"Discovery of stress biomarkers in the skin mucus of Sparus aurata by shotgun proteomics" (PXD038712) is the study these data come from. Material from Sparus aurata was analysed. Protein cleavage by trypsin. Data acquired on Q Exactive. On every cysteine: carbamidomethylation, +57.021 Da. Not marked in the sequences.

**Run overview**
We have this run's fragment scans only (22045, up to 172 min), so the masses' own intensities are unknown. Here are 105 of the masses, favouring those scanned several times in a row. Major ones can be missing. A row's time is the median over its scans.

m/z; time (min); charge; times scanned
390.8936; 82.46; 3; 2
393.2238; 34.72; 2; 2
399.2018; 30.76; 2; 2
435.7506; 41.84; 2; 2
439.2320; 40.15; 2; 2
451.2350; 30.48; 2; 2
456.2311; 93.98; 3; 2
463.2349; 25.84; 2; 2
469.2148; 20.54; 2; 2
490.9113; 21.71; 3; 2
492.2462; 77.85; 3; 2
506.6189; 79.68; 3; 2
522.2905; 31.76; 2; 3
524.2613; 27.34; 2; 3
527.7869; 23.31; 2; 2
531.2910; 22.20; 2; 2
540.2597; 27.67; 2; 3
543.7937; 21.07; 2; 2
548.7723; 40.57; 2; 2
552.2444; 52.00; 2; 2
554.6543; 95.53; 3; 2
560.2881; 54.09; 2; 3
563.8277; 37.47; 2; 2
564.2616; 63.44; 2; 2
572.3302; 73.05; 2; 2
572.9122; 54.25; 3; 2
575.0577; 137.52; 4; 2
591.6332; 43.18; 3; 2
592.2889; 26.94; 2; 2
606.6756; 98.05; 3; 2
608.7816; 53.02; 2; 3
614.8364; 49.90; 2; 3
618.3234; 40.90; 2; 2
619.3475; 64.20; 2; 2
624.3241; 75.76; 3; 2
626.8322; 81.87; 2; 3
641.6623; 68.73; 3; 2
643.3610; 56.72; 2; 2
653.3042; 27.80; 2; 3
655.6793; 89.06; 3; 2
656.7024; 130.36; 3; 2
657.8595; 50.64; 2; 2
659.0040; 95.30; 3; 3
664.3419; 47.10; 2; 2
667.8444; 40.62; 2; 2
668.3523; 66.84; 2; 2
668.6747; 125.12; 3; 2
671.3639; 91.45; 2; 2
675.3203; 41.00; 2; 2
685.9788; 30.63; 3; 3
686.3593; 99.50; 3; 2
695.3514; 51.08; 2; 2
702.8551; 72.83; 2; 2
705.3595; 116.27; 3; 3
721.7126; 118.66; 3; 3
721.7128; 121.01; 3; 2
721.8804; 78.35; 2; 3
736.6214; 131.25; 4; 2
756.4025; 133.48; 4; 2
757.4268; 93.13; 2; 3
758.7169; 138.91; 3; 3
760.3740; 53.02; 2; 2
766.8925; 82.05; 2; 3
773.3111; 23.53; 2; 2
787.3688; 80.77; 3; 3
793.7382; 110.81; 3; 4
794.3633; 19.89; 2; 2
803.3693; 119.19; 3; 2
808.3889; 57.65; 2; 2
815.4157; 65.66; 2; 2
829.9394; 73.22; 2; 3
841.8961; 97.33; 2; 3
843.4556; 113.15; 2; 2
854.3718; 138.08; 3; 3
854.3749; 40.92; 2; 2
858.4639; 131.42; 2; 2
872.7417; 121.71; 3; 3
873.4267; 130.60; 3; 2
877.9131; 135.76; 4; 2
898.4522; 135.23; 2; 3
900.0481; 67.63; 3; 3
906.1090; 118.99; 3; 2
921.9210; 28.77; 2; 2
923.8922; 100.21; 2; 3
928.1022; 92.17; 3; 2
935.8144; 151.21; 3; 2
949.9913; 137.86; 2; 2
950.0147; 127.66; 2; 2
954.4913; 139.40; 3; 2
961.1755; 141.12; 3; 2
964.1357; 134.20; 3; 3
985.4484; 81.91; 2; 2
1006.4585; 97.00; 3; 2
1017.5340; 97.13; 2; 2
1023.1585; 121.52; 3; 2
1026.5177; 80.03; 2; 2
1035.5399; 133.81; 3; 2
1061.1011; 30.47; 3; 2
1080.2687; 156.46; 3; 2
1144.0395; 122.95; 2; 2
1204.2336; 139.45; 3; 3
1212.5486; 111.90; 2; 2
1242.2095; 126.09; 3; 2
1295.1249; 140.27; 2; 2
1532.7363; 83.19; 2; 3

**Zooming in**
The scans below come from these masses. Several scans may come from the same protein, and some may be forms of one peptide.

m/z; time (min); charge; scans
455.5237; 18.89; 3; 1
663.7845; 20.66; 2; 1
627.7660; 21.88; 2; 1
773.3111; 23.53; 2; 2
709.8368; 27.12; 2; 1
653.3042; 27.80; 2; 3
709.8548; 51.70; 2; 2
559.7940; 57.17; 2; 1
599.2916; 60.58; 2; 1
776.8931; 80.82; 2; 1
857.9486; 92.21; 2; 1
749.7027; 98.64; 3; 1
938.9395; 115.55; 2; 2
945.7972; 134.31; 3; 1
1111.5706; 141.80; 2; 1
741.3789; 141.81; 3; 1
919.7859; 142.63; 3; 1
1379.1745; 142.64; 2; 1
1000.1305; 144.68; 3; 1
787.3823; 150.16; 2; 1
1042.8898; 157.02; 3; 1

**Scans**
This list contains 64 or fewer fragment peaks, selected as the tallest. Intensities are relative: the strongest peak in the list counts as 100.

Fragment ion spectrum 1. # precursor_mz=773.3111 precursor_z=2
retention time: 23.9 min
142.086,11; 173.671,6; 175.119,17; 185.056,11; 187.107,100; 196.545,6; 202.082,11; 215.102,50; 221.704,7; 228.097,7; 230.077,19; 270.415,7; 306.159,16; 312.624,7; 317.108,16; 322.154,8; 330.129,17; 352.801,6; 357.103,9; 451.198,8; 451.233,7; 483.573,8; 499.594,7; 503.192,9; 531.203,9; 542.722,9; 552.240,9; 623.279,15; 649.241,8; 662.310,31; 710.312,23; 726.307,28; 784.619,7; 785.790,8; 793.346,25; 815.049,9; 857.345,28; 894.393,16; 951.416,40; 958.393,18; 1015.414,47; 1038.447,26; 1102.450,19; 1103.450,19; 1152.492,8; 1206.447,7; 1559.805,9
Assignments:
- y1, 175.119
- y2, 322.154
- y3, 451.198
- y4, 552.240
- y6, 726.307
- y7, 857.345
- y8, 958.393
- y9, 1015.414
- y10, 1102.450
- b2, 215.102
- b3, 330.129
- b5, 531.203
- y6-CH4SO, 662.310
- y7-CH4SO, 793.346
- y8-CH4SO, 894.393
- y9-CH4SO, 951.416
- y10-CH4SO, 1038.447
- y10-H2O 2+, 542.722
- y11-CH4SO, 1152.492
- b12-H2O, 1206.447
- a2, 187.107
- internal NS, 202.082
- internal DN, 230.077
- internal DNS, 317.108
- y10 isotope, 1103.450
Proposed peptide: DVDNSGTMSSTEM[+15.9949]R [possible, 55%]; alternatively DVDNSGTM[+15.9949]SSTEMR [possible, 45%]
Source protein: Calpain-2 catalytic subunit (CAPN2, A0A671TE09)

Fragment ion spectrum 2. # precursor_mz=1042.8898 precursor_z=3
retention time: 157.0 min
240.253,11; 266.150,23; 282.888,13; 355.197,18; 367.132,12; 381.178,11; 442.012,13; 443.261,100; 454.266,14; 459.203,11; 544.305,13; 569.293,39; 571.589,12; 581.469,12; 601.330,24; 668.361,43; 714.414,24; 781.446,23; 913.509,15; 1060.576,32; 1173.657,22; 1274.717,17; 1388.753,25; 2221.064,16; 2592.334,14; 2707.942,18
Assignments:
- y4, 443.261
- y5, 544.305
- y6, 601.330
- y7, 714.414
- y9, 913.509
- y10, 1060.576
- y11, 1173.657
- y12, 1274.717
- y13, 1388.753
- b6, 569.293
- b7, 668.361
- b8, 781.446
- b4-H2O, 381.178
- internal PSVA, 355.197
- internal PSVAV, 454.266
Proposed peptide: VDPSVAVLCDIQNTLINTLFAQLGTPAQK [probable, 90%]
Source protein: Short/branched chain specific acyl-CoA dehydrogenase, mitochondrial (ACADSB, A0A671Y0M4)

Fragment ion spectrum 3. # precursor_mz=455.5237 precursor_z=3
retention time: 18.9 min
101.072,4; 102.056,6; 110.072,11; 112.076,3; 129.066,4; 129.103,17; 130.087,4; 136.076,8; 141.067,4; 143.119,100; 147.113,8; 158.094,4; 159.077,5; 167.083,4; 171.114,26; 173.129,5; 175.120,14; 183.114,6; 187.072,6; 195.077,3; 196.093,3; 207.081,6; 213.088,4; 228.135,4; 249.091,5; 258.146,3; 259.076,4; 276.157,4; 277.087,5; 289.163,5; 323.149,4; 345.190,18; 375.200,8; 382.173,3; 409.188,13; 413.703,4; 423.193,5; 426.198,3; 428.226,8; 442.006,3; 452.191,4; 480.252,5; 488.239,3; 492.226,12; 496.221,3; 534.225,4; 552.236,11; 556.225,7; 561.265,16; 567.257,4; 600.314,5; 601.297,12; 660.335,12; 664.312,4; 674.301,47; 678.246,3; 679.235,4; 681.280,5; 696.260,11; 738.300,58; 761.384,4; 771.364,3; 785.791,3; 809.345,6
Assignments:
- y1, 175.120
- y3, 409.188
- y4, 556.225
- b3, 323.149
- b4, 452.191
- b6, 696.260
- b7, 809.345
- y3-CH4SO, 345.190
- y3-H2O 2+, 196.093
- y4-CH4SO, 492.226
- b6-H2O, 678.246
- b6-NH3, 679.235
- a2, 158.094
- Imm-E, 102.056
- Imm-H, 110.072
Proposed peptide: ANHEEDLM[+15.9949]SM[+15.9949]R [probable, 90%]
Source protein: Keratin, type I cytoskeletal 13-like (LOC115576003, A0A671WE89) (or a close relative)

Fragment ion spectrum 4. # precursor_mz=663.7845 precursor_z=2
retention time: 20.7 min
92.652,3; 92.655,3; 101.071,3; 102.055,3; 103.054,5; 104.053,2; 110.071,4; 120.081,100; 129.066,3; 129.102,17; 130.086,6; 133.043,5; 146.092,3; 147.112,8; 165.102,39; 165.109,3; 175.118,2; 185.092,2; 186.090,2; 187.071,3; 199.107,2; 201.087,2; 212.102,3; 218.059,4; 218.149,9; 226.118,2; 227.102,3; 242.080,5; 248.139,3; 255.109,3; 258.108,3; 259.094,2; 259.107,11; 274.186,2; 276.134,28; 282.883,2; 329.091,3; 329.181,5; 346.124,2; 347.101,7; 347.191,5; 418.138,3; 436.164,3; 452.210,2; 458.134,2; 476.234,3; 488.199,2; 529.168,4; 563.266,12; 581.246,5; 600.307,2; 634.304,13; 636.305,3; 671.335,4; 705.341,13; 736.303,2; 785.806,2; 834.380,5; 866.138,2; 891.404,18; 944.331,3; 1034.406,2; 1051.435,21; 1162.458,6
Assignments:
- y1, 147.112
- y2, 218.149
- y3, 347.191
- y4, 476.234
- y5, 563.266
- y6, 634.304
- y7, 705.341
- y8, 834.380
- y9, 891.404
- y10, 1051.435
- b2, 276.134
- b3, 436.164
- y1-H2O, 129.102
- y1-NH3, 130.086
- y3-H2O, 329.181
- y10-NH3, 1034.406
- y11-H2O 2+, 581.246
- b2-NH3, 259.107
- a2, 248.139
- internal GE, 187.071
- internal EA, 201.087
- internal CG, 218.059
- internal GEA, 258.108
- internal EE, 259.094
- internal CGE-H2O, 329.091
- internal SEE, 346.124
- internal CGE, 347.101
- internal CGEA, 418.138
- Imm-Q, 101.071
- Imm-E, 102.055
- Imm-F, 120.081
- Imm-C(cam), 133.043
Proposed peptide: FQCGEAASEEAK [confident, 99%]
Source protein: Elongation factor Ts, mitochondrial (TSFM, A0A671TIF7)

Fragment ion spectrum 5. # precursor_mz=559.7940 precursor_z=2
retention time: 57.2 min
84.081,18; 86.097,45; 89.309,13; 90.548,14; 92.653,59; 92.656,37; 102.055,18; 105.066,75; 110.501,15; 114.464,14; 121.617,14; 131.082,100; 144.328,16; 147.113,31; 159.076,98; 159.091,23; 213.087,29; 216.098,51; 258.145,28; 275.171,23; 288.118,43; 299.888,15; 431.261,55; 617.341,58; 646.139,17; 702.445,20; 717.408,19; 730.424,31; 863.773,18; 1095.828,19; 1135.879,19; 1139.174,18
Assignments:
- y1, 147.113
- y2, 275.171
- y4, 431.261
- y5, 617.341
- y6, 730.424
- b2, 159.076
- b3, 288.118
- y2-NH3, 258.145
- a2, 131.082
- Imm-K-NH3, 84.081
- Imm-L/I, 86.097
- Imm-E, 102.055
- Imm-W, 159.091
Proposed peptide: SAETLWGVQK [confident, 99%]
Source protein: L-lactate dehydrogenase (LDHA, A0A671XTK9)

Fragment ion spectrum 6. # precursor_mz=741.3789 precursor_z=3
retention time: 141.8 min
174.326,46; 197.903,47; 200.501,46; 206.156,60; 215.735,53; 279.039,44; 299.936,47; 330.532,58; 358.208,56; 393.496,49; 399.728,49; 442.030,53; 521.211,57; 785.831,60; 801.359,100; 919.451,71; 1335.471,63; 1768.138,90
Assignments:
- y3, 358.208
- y8, 919.451
- b7, 801.359
Proposed peptide: FCLPPGEYLILPSTFEPNK [unlikely, 30%]; alternatively FCLPPGEYLIIPSTFEPNK [unlikely, 30%]; alternatively other [possible, 40%]
Source protein: Calpain-2 catalytic subunit (CAPN2, A0A671TE09), if the peptide is right

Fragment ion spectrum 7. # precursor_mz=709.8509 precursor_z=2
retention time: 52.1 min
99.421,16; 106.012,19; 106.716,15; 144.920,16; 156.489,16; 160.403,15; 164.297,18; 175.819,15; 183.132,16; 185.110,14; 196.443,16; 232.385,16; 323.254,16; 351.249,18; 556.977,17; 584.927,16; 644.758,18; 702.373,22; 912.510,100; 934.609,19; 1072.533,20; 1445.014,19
Assignments:
- y6, 702.373
- y8, 912.510
- y9, 1072.533
Proposed peptide: ASSTCPINLDNVK [probable, 90%]
Source protein: Short/branched chain specific acyl-CoA dehydrogenase, mitochondrial (ACADSB, A0A671Y0M4)

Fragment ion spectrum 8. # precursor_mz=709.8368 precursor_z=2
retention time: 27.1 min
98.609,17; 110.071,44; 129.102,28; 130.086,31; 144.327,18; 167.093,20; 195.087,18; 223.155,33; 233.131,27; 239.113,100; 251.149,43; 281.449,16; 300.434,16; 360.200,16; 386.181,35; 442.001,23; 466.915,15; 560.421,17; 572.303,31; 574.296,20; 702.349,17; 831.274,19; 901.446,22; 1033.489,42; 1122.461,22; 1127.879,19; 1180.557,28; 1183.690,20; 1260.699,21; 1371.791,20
Assignments:
- y6, 572.303
- y10, 1033.489
- y11, 1180.557
- b2, 239.113
- b3, 386.181
- y1-H2O, 129.102
- y1-NH3, 130.086
- Imm-H, 110.071
Proposed peptide: THFTVTCPGAEAK [probable, 90%]
Source protein: Synaptophysin-like 2a (sypl2a, A0A671UBG5)

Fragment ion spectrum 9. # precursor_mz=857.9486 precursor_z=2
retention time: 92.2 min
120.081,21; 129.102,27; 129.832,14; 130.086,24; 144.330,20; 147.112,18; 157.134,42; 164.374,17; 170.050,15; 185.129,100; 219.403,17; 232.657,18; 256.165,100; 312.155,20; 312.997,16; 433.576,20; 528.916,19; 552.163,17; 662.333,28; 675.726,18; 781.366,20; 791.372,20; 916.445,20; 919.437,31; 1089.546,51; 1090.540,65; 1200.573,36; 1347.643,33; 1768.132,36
Assignments:
- y1, 147.112
- y6, 662.333
- y7, 791.372
- y8, 919.437
- y10, 1089.546
- b2, 185.129
- b3, 256.165
- y1-H2O, 129.102
- y1-NH3, 130.086
- y11-NH3, 1200.573
- a2, 157.134
- y10 isotope, 1090.540
Proposed peptide: LAALEQGIQEGEESLK [probable, 90%]
Source protein: Sorting nexin 4 (SNX4, A0A671Z4G3)

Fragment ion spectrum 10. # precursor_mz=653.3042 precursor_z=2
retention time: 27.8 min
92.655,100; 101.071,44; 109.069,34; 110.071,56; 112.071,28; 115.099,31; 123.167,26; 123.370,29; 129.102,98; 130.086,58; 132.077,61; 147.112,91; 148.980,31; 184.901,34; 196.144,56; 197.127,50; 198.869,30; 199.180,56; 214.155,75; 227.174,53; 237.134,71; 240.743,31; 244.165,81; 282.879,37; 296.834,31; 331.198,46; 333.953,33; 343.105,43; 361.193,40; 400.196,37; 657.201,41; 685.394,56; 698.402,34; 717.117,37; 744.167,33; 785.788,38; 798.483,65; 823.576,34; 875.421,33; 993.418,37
Assignments: -
Proposed peptide: no reliable match

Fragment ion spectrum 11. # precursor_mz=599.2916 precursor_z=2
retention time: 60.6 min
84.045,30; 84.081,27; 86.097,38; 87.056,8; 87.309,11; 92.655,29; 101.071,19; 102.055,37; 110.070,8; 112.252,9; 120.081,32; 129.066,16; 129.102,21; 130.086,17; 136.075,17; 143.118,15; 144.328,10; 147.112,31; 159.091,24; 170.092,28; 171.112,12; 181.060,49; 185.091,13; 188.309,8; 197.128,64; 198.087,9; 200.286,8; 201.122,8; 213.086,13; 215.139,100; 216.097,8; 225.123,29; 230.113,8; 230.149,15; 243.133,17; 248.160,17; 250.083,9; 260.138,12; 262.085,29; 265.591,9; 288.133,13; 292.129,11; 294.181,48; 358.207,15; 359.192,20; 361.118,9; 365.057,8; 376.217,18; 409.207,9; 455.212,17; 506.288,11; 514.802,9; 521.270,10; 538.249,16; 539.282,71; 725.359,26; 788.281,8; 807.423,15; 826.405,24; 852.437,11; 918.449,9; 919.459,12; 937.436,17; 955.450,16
Assignments:
- y1, 147.112
- y2, 248.160
- y3, 376.217
- y4, 539.282
- y5, 725.359
- y6, 826.405
- y7, 955.450
- b2, 243.133
- y1-H2O, 129.102
- y1-NH3, 130.086
- y2-H2O, 230.149
- y3-H2O, 358.207
- y3-NH3, 359.192
- y4-H2O, 521.270
- y7-H2O, 937.436
- b2-H2O, 225.123
- b4-H2O, 455.212
- a1, 102.055
- a2, 215.139
- internal QT, 230.113
- internal TW-CO, 260.138
- internal TW, 288.133
- internal YQ, 292.129
- Imm-E-H2O, 84.045
- Imm-K-NH3, 84.081
- Imm-L/I, 86.097
- Imm-Q, 101.071
- Imm-Y, 136.075
- Imm-W, 159.091
Proposed peptide: ELETWYQTK [confident, 99%]
Source protein: Keratin, type I cytoskeletal 13-like (LOC115576003, A0A671WE89) (or a close relative)

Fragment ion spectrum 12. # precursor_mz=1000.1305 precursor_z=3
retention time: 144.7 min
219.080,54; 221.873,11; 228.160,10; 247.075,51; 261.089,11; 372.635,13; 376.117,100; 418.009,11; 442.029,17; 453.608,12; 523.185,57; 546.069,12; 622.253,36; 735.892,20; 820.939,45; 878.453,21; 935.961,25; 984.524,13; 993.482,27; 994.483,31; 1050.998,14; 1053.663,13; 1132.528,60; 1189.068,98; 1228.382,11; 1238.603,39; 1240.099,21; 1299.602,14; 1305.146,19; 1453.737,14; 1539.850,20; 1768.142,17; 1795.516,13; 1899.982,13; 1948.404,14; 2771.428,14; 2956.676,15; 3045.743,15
Assignments:
- y8, 984.524
- y12 2+, 735.892
- y14 2+, 820.939
- y15 2+, 878.453
- y16 2+, 935.961
- y17 2+, 993.482
- y18 2+, 1050.998
- y19 2+, 1132.528
- y20 2+, 1189.068
- y21 2+, 1238.603
- b2, 247.075
- b3, 376.117
- b4, 523.185
- b5, 622.253
- y12-NH3, 1453.737
- a2, 219.080
- internal ME, 261.089
Proposed peptide: DMEFVIYDDDDVAPFLEGLEERPQR [confident, 99%]
Source protein: Proteasome subunit alpha type (PSMA1, A0A671YN64)

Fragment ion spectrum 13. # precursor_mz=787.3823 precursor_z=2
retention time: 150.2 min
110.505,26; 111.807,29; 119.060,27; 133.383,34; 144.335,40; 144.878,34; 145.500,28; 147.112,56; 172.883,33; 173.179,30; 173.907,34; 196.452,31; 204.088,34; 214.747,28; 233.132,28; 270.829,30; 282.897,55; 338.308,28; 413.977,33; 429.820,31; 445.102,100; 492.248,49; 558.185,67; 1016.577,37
Assignments: -
Proposed peptide: unknown

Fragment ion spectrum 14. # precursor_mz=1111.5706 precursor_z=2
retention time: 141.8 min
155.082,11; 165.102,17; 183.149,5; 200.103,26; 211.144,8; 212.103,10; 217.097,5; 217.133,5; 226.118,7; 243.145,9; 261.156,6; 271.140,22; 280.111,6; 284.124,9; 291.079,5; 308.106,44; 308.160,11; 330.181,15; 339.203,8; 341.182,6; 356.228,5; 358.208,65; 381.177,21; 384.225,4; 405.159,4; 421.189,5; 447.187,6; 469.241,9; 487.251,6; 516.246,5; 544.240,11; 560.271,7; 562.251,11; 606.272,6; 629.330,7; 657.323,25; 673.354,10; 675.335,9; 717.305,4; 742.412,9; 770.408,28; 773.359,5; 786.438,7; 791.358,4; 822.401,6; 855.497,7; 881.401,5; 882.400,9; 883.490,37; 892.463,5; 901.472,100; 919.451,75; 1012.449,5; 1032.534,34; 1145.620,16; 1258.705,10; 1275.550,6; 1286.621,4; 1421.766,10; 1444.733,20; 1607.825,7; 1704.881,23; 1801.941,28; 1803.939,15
Assignments:
- y2, 261.156
- y3, 358.208
- y4, 487.251
- y7, 822.401
- y8, 919.451
- y9, 1032.534
- y10, 1145.620
- y11, 1258.705
- y12, 1421.766
- y14, 1607.825
- y15, 1704.881
- y16, 1801.941
- y16 2+, 901.472
- b2, 308.106
- b3, 421.189
- y2-H2O, 243.145
- y3-NH3, 341.182
- y4-H2O, 469.241
- y16-H2O 2+, 892.463
- a2, 280.111
- internal PG, 155.082
- internal LP-CO, 183.149
- internal LP, 211.144
- internal PN, 212.103
- internal PGE, 284.124
- internal PPGE, 381.177
- internal PGEY, 447.187
- internal PPGEY, 544.240
- internal PGEYL, 560.271
- internal PSTFE, 562.251
- internal PPGEYL, 657.323
- internal PGEYLI, 673.354
Proposed peptide: FCLPPGEYLILPSTFEPNK [possible, 45%]; alternatively FCLPPGEYLIIPSTFEPNK [possible, 45%]
Source protein: Calpain-2 catalytic subunit (CAPN2, A0A671TE09)

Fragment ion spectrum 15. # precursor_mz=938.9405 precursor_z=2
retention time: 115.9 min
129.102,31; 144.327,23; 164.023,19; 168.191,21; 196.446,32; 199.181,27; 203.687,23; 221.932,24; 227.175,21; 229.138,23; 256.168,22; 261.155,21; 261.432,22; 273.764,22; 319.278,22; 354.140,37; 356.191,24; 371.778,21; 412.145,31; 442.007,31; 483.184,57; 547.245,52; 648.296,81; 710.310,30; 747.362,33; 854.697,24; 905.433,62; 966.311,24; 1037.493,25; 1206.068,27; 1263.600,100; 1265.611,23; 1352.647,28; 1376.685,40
Assignments: -
Proposed peptide: none found

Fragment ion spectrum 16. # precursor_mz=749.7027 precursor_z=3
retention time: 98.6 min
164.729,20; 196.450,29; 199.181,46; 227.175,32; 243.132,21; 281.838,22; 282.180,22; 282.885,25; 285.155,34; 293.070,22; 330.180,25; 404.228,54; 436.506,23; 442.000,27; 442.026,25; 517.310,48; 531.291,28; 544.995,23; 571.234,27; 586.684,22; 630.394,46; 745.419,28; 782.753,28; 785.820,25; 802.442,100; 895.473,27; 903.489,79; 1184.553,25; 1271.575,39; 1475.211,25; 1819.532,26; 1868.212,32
Assignments:
- y3, 404.228
- y4, 517.310
- y5, 630.394
- y6, 745.419
- y7, 802.442
- y8, 903.489
- b6, 531.291
- internal GVGA, 285.155
- internal PTEQD, 571.234
Proposed peptide: VGVGAFPTEQDNETGDLLQTR [probable, 90%]
Source protein: Adenylosuccinate synthetase (adssl, A0A671TPA6)

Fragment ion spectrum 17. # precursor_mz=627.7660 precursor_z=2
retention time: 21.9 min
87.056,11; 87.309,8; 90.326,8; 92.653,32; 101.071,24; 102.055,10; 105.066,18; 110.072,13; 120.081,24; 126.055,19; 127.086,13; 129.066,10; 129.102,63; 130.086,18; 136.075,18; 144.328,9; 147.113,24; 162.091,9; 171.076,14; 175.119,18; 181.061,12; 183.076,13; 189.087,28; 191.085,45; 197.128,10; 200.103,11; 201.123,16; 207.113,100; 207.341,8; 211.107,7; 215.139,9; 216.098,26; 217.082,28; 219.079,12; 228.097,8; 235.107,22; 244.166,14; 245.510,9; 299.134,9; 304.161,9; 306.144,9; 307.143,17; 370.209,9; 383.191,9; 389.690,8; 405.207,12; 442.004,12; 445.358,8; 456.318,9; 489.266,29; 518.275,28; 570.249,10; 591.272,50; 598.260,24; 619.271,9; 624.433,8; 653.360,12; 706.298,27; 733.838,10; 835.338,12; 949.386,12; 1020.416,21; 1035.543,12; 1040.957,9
Assignments:
- y1, 175.119
- y2, 304.161
- y3, 405.207
- y5, 591.272
- y6, 706.298
- y7, 835.338
- y8, 949.386
- y9, 1020.416
- b2, 235.107
- b3, 306.144
- a2, 207.113
- Imm-N, 87.056
- Imm-E, 102.055
- Imm-F, 120.081
Proposed peptide: SFANEDGETER [confident, 99%]
Source protein: Transporter 1, ATP-binding cassette, sub-family B (MDR/TAP) (tap1, A0A671WCQ3)

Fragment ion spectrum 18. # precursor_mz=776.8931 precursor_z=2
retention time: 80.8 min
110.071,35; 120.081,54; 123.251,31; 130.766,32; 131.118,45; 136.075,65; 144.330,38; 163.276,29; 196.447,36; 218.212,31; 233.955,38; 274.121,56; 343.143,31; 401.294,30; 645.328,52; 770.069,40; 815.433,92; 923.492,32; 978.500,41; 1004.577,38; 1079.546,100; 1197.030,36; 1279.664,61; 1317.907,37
Assignments:
- y6, 645.328
- y8, 815.433
- y9, 978.500
- y10, 1079.546
- y12, 1279.664
- b2, 274.121
- b3-H2O, 343.143
- Imm-Y, 136.075
Proposed peptide: LCSLTYGIGGENLR [probable, 90%]
Source protein: Connector enhancer of kinase suppressor of Ras 1 (cnksr1, A0A671VAN0)

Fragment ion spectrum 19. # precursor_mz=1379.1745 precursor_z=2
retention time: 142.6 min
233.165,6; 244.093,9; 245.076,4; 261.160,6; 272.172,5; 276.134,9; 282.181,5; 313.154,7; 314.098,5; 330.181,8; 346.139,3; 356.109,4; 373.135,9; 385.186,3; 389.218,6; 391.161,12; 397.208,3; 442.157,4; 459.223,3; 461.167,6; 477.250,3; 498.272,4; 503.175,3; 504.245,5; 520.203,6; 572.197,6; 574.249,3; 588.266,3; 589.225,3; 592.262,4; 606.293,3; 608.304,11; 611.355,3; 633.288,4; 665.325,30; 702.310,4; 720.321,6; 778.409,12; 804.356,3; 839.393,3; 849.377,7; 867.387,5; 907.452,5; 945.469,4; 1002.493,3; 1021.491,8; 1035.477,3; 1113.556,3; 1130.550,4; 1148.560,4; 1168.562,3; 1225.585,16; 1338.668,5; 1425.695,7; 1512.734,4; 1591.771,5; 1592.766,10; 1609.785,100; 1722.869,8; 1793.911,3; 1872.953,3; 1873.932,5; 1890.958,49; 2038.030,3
Assignments:
- y3, 397.208
- y5, 608.304
- y6, 665.325
- y7, 778.409
- y8, 907.452
- y9, 1021.491
- y10, 1168.562
- y11, 1225.585
- y12, 1338.668
- y13, 1425.695
- y14, 1512.734
- y15, 1609.785
- y16, 1722.869
- y17, 1793.911
- y18, 1890.958
- y19, 2038.030
- b2, 261.160
- b3, 389.218
- b4, 504.245
- b5, 633.288
- b6, 720.321
- b7, 867.387
- b9, 1035.477
- b10, 1148.560
- y15-H2O, 1591.771
- y15-NH3, 1592.766
- y18-H2O, 1872.953
- y18-NH3, 1873.932
- b6-H2O, 702.310
- b7-H2O, 849.377
- b10-H2O, 1130.550
- a2, 233.165
- a7, 839.393
- internal QD, 244.093
- internal DE, 245.076
- internal FQ, 276.134
- internal PAL, 282.181
- internal QDE, 373.135
- internal FQD, 391.161
- internal FQDE, 520.203
Proposed peptide: LFQDESFPALPSSLGFNELGPNSYK [confident, 99%]
Source protein: Calpain-2 catalytic subunit (CAPN2, A0A671TE09)

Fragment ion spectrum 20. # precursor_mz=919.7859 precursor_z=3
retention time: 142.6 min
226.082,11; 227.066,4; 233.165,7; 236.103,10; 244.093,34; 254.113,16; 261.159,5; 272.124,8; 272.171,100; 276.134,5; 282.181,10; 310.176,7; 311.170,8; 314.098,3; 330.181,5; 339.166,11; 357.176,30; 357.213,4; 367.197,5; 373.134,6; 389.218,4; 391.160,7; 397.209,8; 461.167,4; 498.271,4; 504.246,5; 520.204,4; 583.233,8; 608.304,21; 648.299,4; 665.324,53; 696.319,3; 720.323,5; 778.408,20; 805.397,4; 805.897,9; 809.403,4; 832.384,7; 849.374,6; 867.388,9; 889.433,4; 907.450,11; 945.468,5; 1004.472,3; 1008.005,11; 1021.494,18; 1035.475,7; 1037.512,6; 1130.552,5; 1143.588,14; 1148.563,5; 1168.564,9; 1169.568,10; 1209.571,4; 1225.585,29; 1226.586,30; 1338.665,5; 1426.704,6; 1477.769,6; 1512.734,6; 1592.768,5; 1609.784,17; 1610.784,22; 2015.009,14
Same neutral mass as scan 19, at another charge and at about the same time. Recurring here: that scan's y7, y8, y9, y10, y11, y12, y14 and y15.
Assignments:
- y2, 310.176
- y3, 397.209
- y5, 608.304
- y6, 665.324
- y7, 778.408
- y8, 907.450
- y9, 1021.494
- y10, 1168.564
- y11, 1225.585
- y12, 1338.665
- y14, 1512.734
- y15, 1609.784
- y15 2+, 805.397
- b2, 261.159
- b3, 389.218
- b4, 504.246
- b6, 720.323
- b7, 867.388
- b9, 1035.475
- b10, 1148.563
- y6-NH3, 648.299
- y8-H2O, 889.433
- y9-NH3, 1004.472
- y15-NH3, 1592.768
- b7-H2O, 849.374
- b10-H2O, 1130.552
- a2, 233.165
- internal PSS-H2O, 254.113
- internal PSS, 272.124
- internal PAL, 282.181
- internal NEL-H2O, 339.166
- internal NEL, 357.176
- internal QDE, 373.134
- internal FQD, 391.160
- internal FQDE, 520.204
- y10 isotope, 1169.568
- y11 isotope, 1226.586
- y15 isotope, 1610.784
Proposed peptide: LFQDESFPALPSSLGFNELGPNSYK [confident, 99%]
Source protein: Calpain-2 catalytic subunit (CAPN2, A0A671TE09)

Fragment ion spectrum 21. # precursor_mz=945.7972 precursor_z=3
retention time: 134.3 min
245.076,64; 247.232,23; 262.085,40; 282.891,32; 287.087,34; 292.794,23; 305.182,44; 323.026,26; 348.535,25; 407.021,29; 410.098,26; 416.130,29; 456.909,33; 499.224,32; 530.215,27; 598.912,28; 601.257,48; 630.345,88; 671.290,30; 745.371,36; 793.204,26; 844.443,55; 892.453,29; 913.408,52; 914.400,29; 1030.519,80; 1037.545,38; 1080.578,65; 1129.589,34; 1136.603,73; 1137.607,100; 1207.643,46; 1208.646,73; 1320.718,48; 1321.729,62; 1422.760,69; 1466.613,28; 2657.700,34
Assignments:
- y3, 305.182
- y6, 630.345
- y7, 745.371
- y8, 844.443
- y9, 1030.519
- y10, 1129.589
- b2, 262.085
Proposed peptide: TCPAEYSGLKEEELVVWVDPLDGTK [probable, 90%]
Source protein: 3'(2'),5'-bisphosphate nucleotidase 1 (BPNT1, A0A671XM87)

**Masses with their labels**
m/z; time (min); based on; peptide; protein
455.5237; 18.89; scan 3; ANHEEDLM[+15.9949]SM[+15.9949]R; Keratin, type I cytoskeletal 13-like (A0A671WE89) (or a close relative)
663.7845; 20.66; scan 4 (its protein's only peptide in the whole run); FQCGEAASEEAK; TSFM (rests on one peptide)
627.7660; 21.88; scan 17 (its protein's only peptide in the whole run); SFANEDGETER; tap1 (rests on one peptide)
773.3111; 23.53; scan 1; DVDNSGTMSSTEM[+15.9949]R (site uncertain); CAPN2
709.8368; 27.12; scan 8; THFTVTCPGAEAK; sypl2a
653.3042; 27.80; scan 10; unknown; -
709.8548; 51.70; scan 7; ASSTCPINLDNVK; ACADSB
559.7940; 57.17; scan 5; SAETLWGVQK; LDHA
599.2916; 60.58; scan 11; ELETWYQTK; Keratin, type I cytoskeletal 13-like (A0A671WE89) (or a close relative)
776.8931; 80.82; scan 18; LCSLTYGIGGENLR; cnksr1
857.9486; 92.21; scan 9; LAALEQGIQEGEESLK; SNX4
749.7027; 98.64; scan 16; VGVGAFPTEQDNETGDLLQTR; adssl
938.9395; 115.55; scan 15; unknown; -
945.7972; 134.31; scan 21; TCPAEYSGLKEEELVVWVDPLDGTK; BPNT1
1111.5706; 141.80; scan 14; FCLPPGEYLILPSTFEPNK (I or L uncertain); CAPN2
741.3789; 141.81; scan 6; FCLPPGEYLILPSTFEPNK (only a guess); CAPN2, if the peptide is right
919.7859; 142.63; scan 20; LFQDESFPALPSSLGFNELGPNSYK; CAPN2
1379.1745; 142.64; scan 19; LFQDESFPALPSSLGFNELGPNSYK; CAPN2
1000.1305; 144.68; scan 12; DMEFVIYDDDDVAPFLEGLEERPQR; PSMA1
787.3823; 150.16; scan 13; unknown; -
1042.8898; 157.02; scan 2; VDPSVAVLCDIQNTLINTLFAQLGTPAQK; ACADSB

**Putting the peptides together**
- Scans 1, 14, 19 and 20: 3 peptides of Calpain-2 catalytic subunit (CAPN2, A0A671TE09). These scans cover residues 45-69, 472-490 and 612-625 of its 691 residues. Scan 6 may belong here too.
- Scans 2 and 7: 2 peptides of Short/branched chain specific acyl-CoA dehydrogenase, mitochondrial (ACADSB, A0A671Y0M4). These scans cover residues 160-188 and 285-297 of its 462 residues.
- Scans 3 and 11: 2 peptides of Keratin, type I cytoskeletal 13-like (LOC115576003, A0A671WE89). These scans cover residues 237-247 and 287-295 of its 409 residues.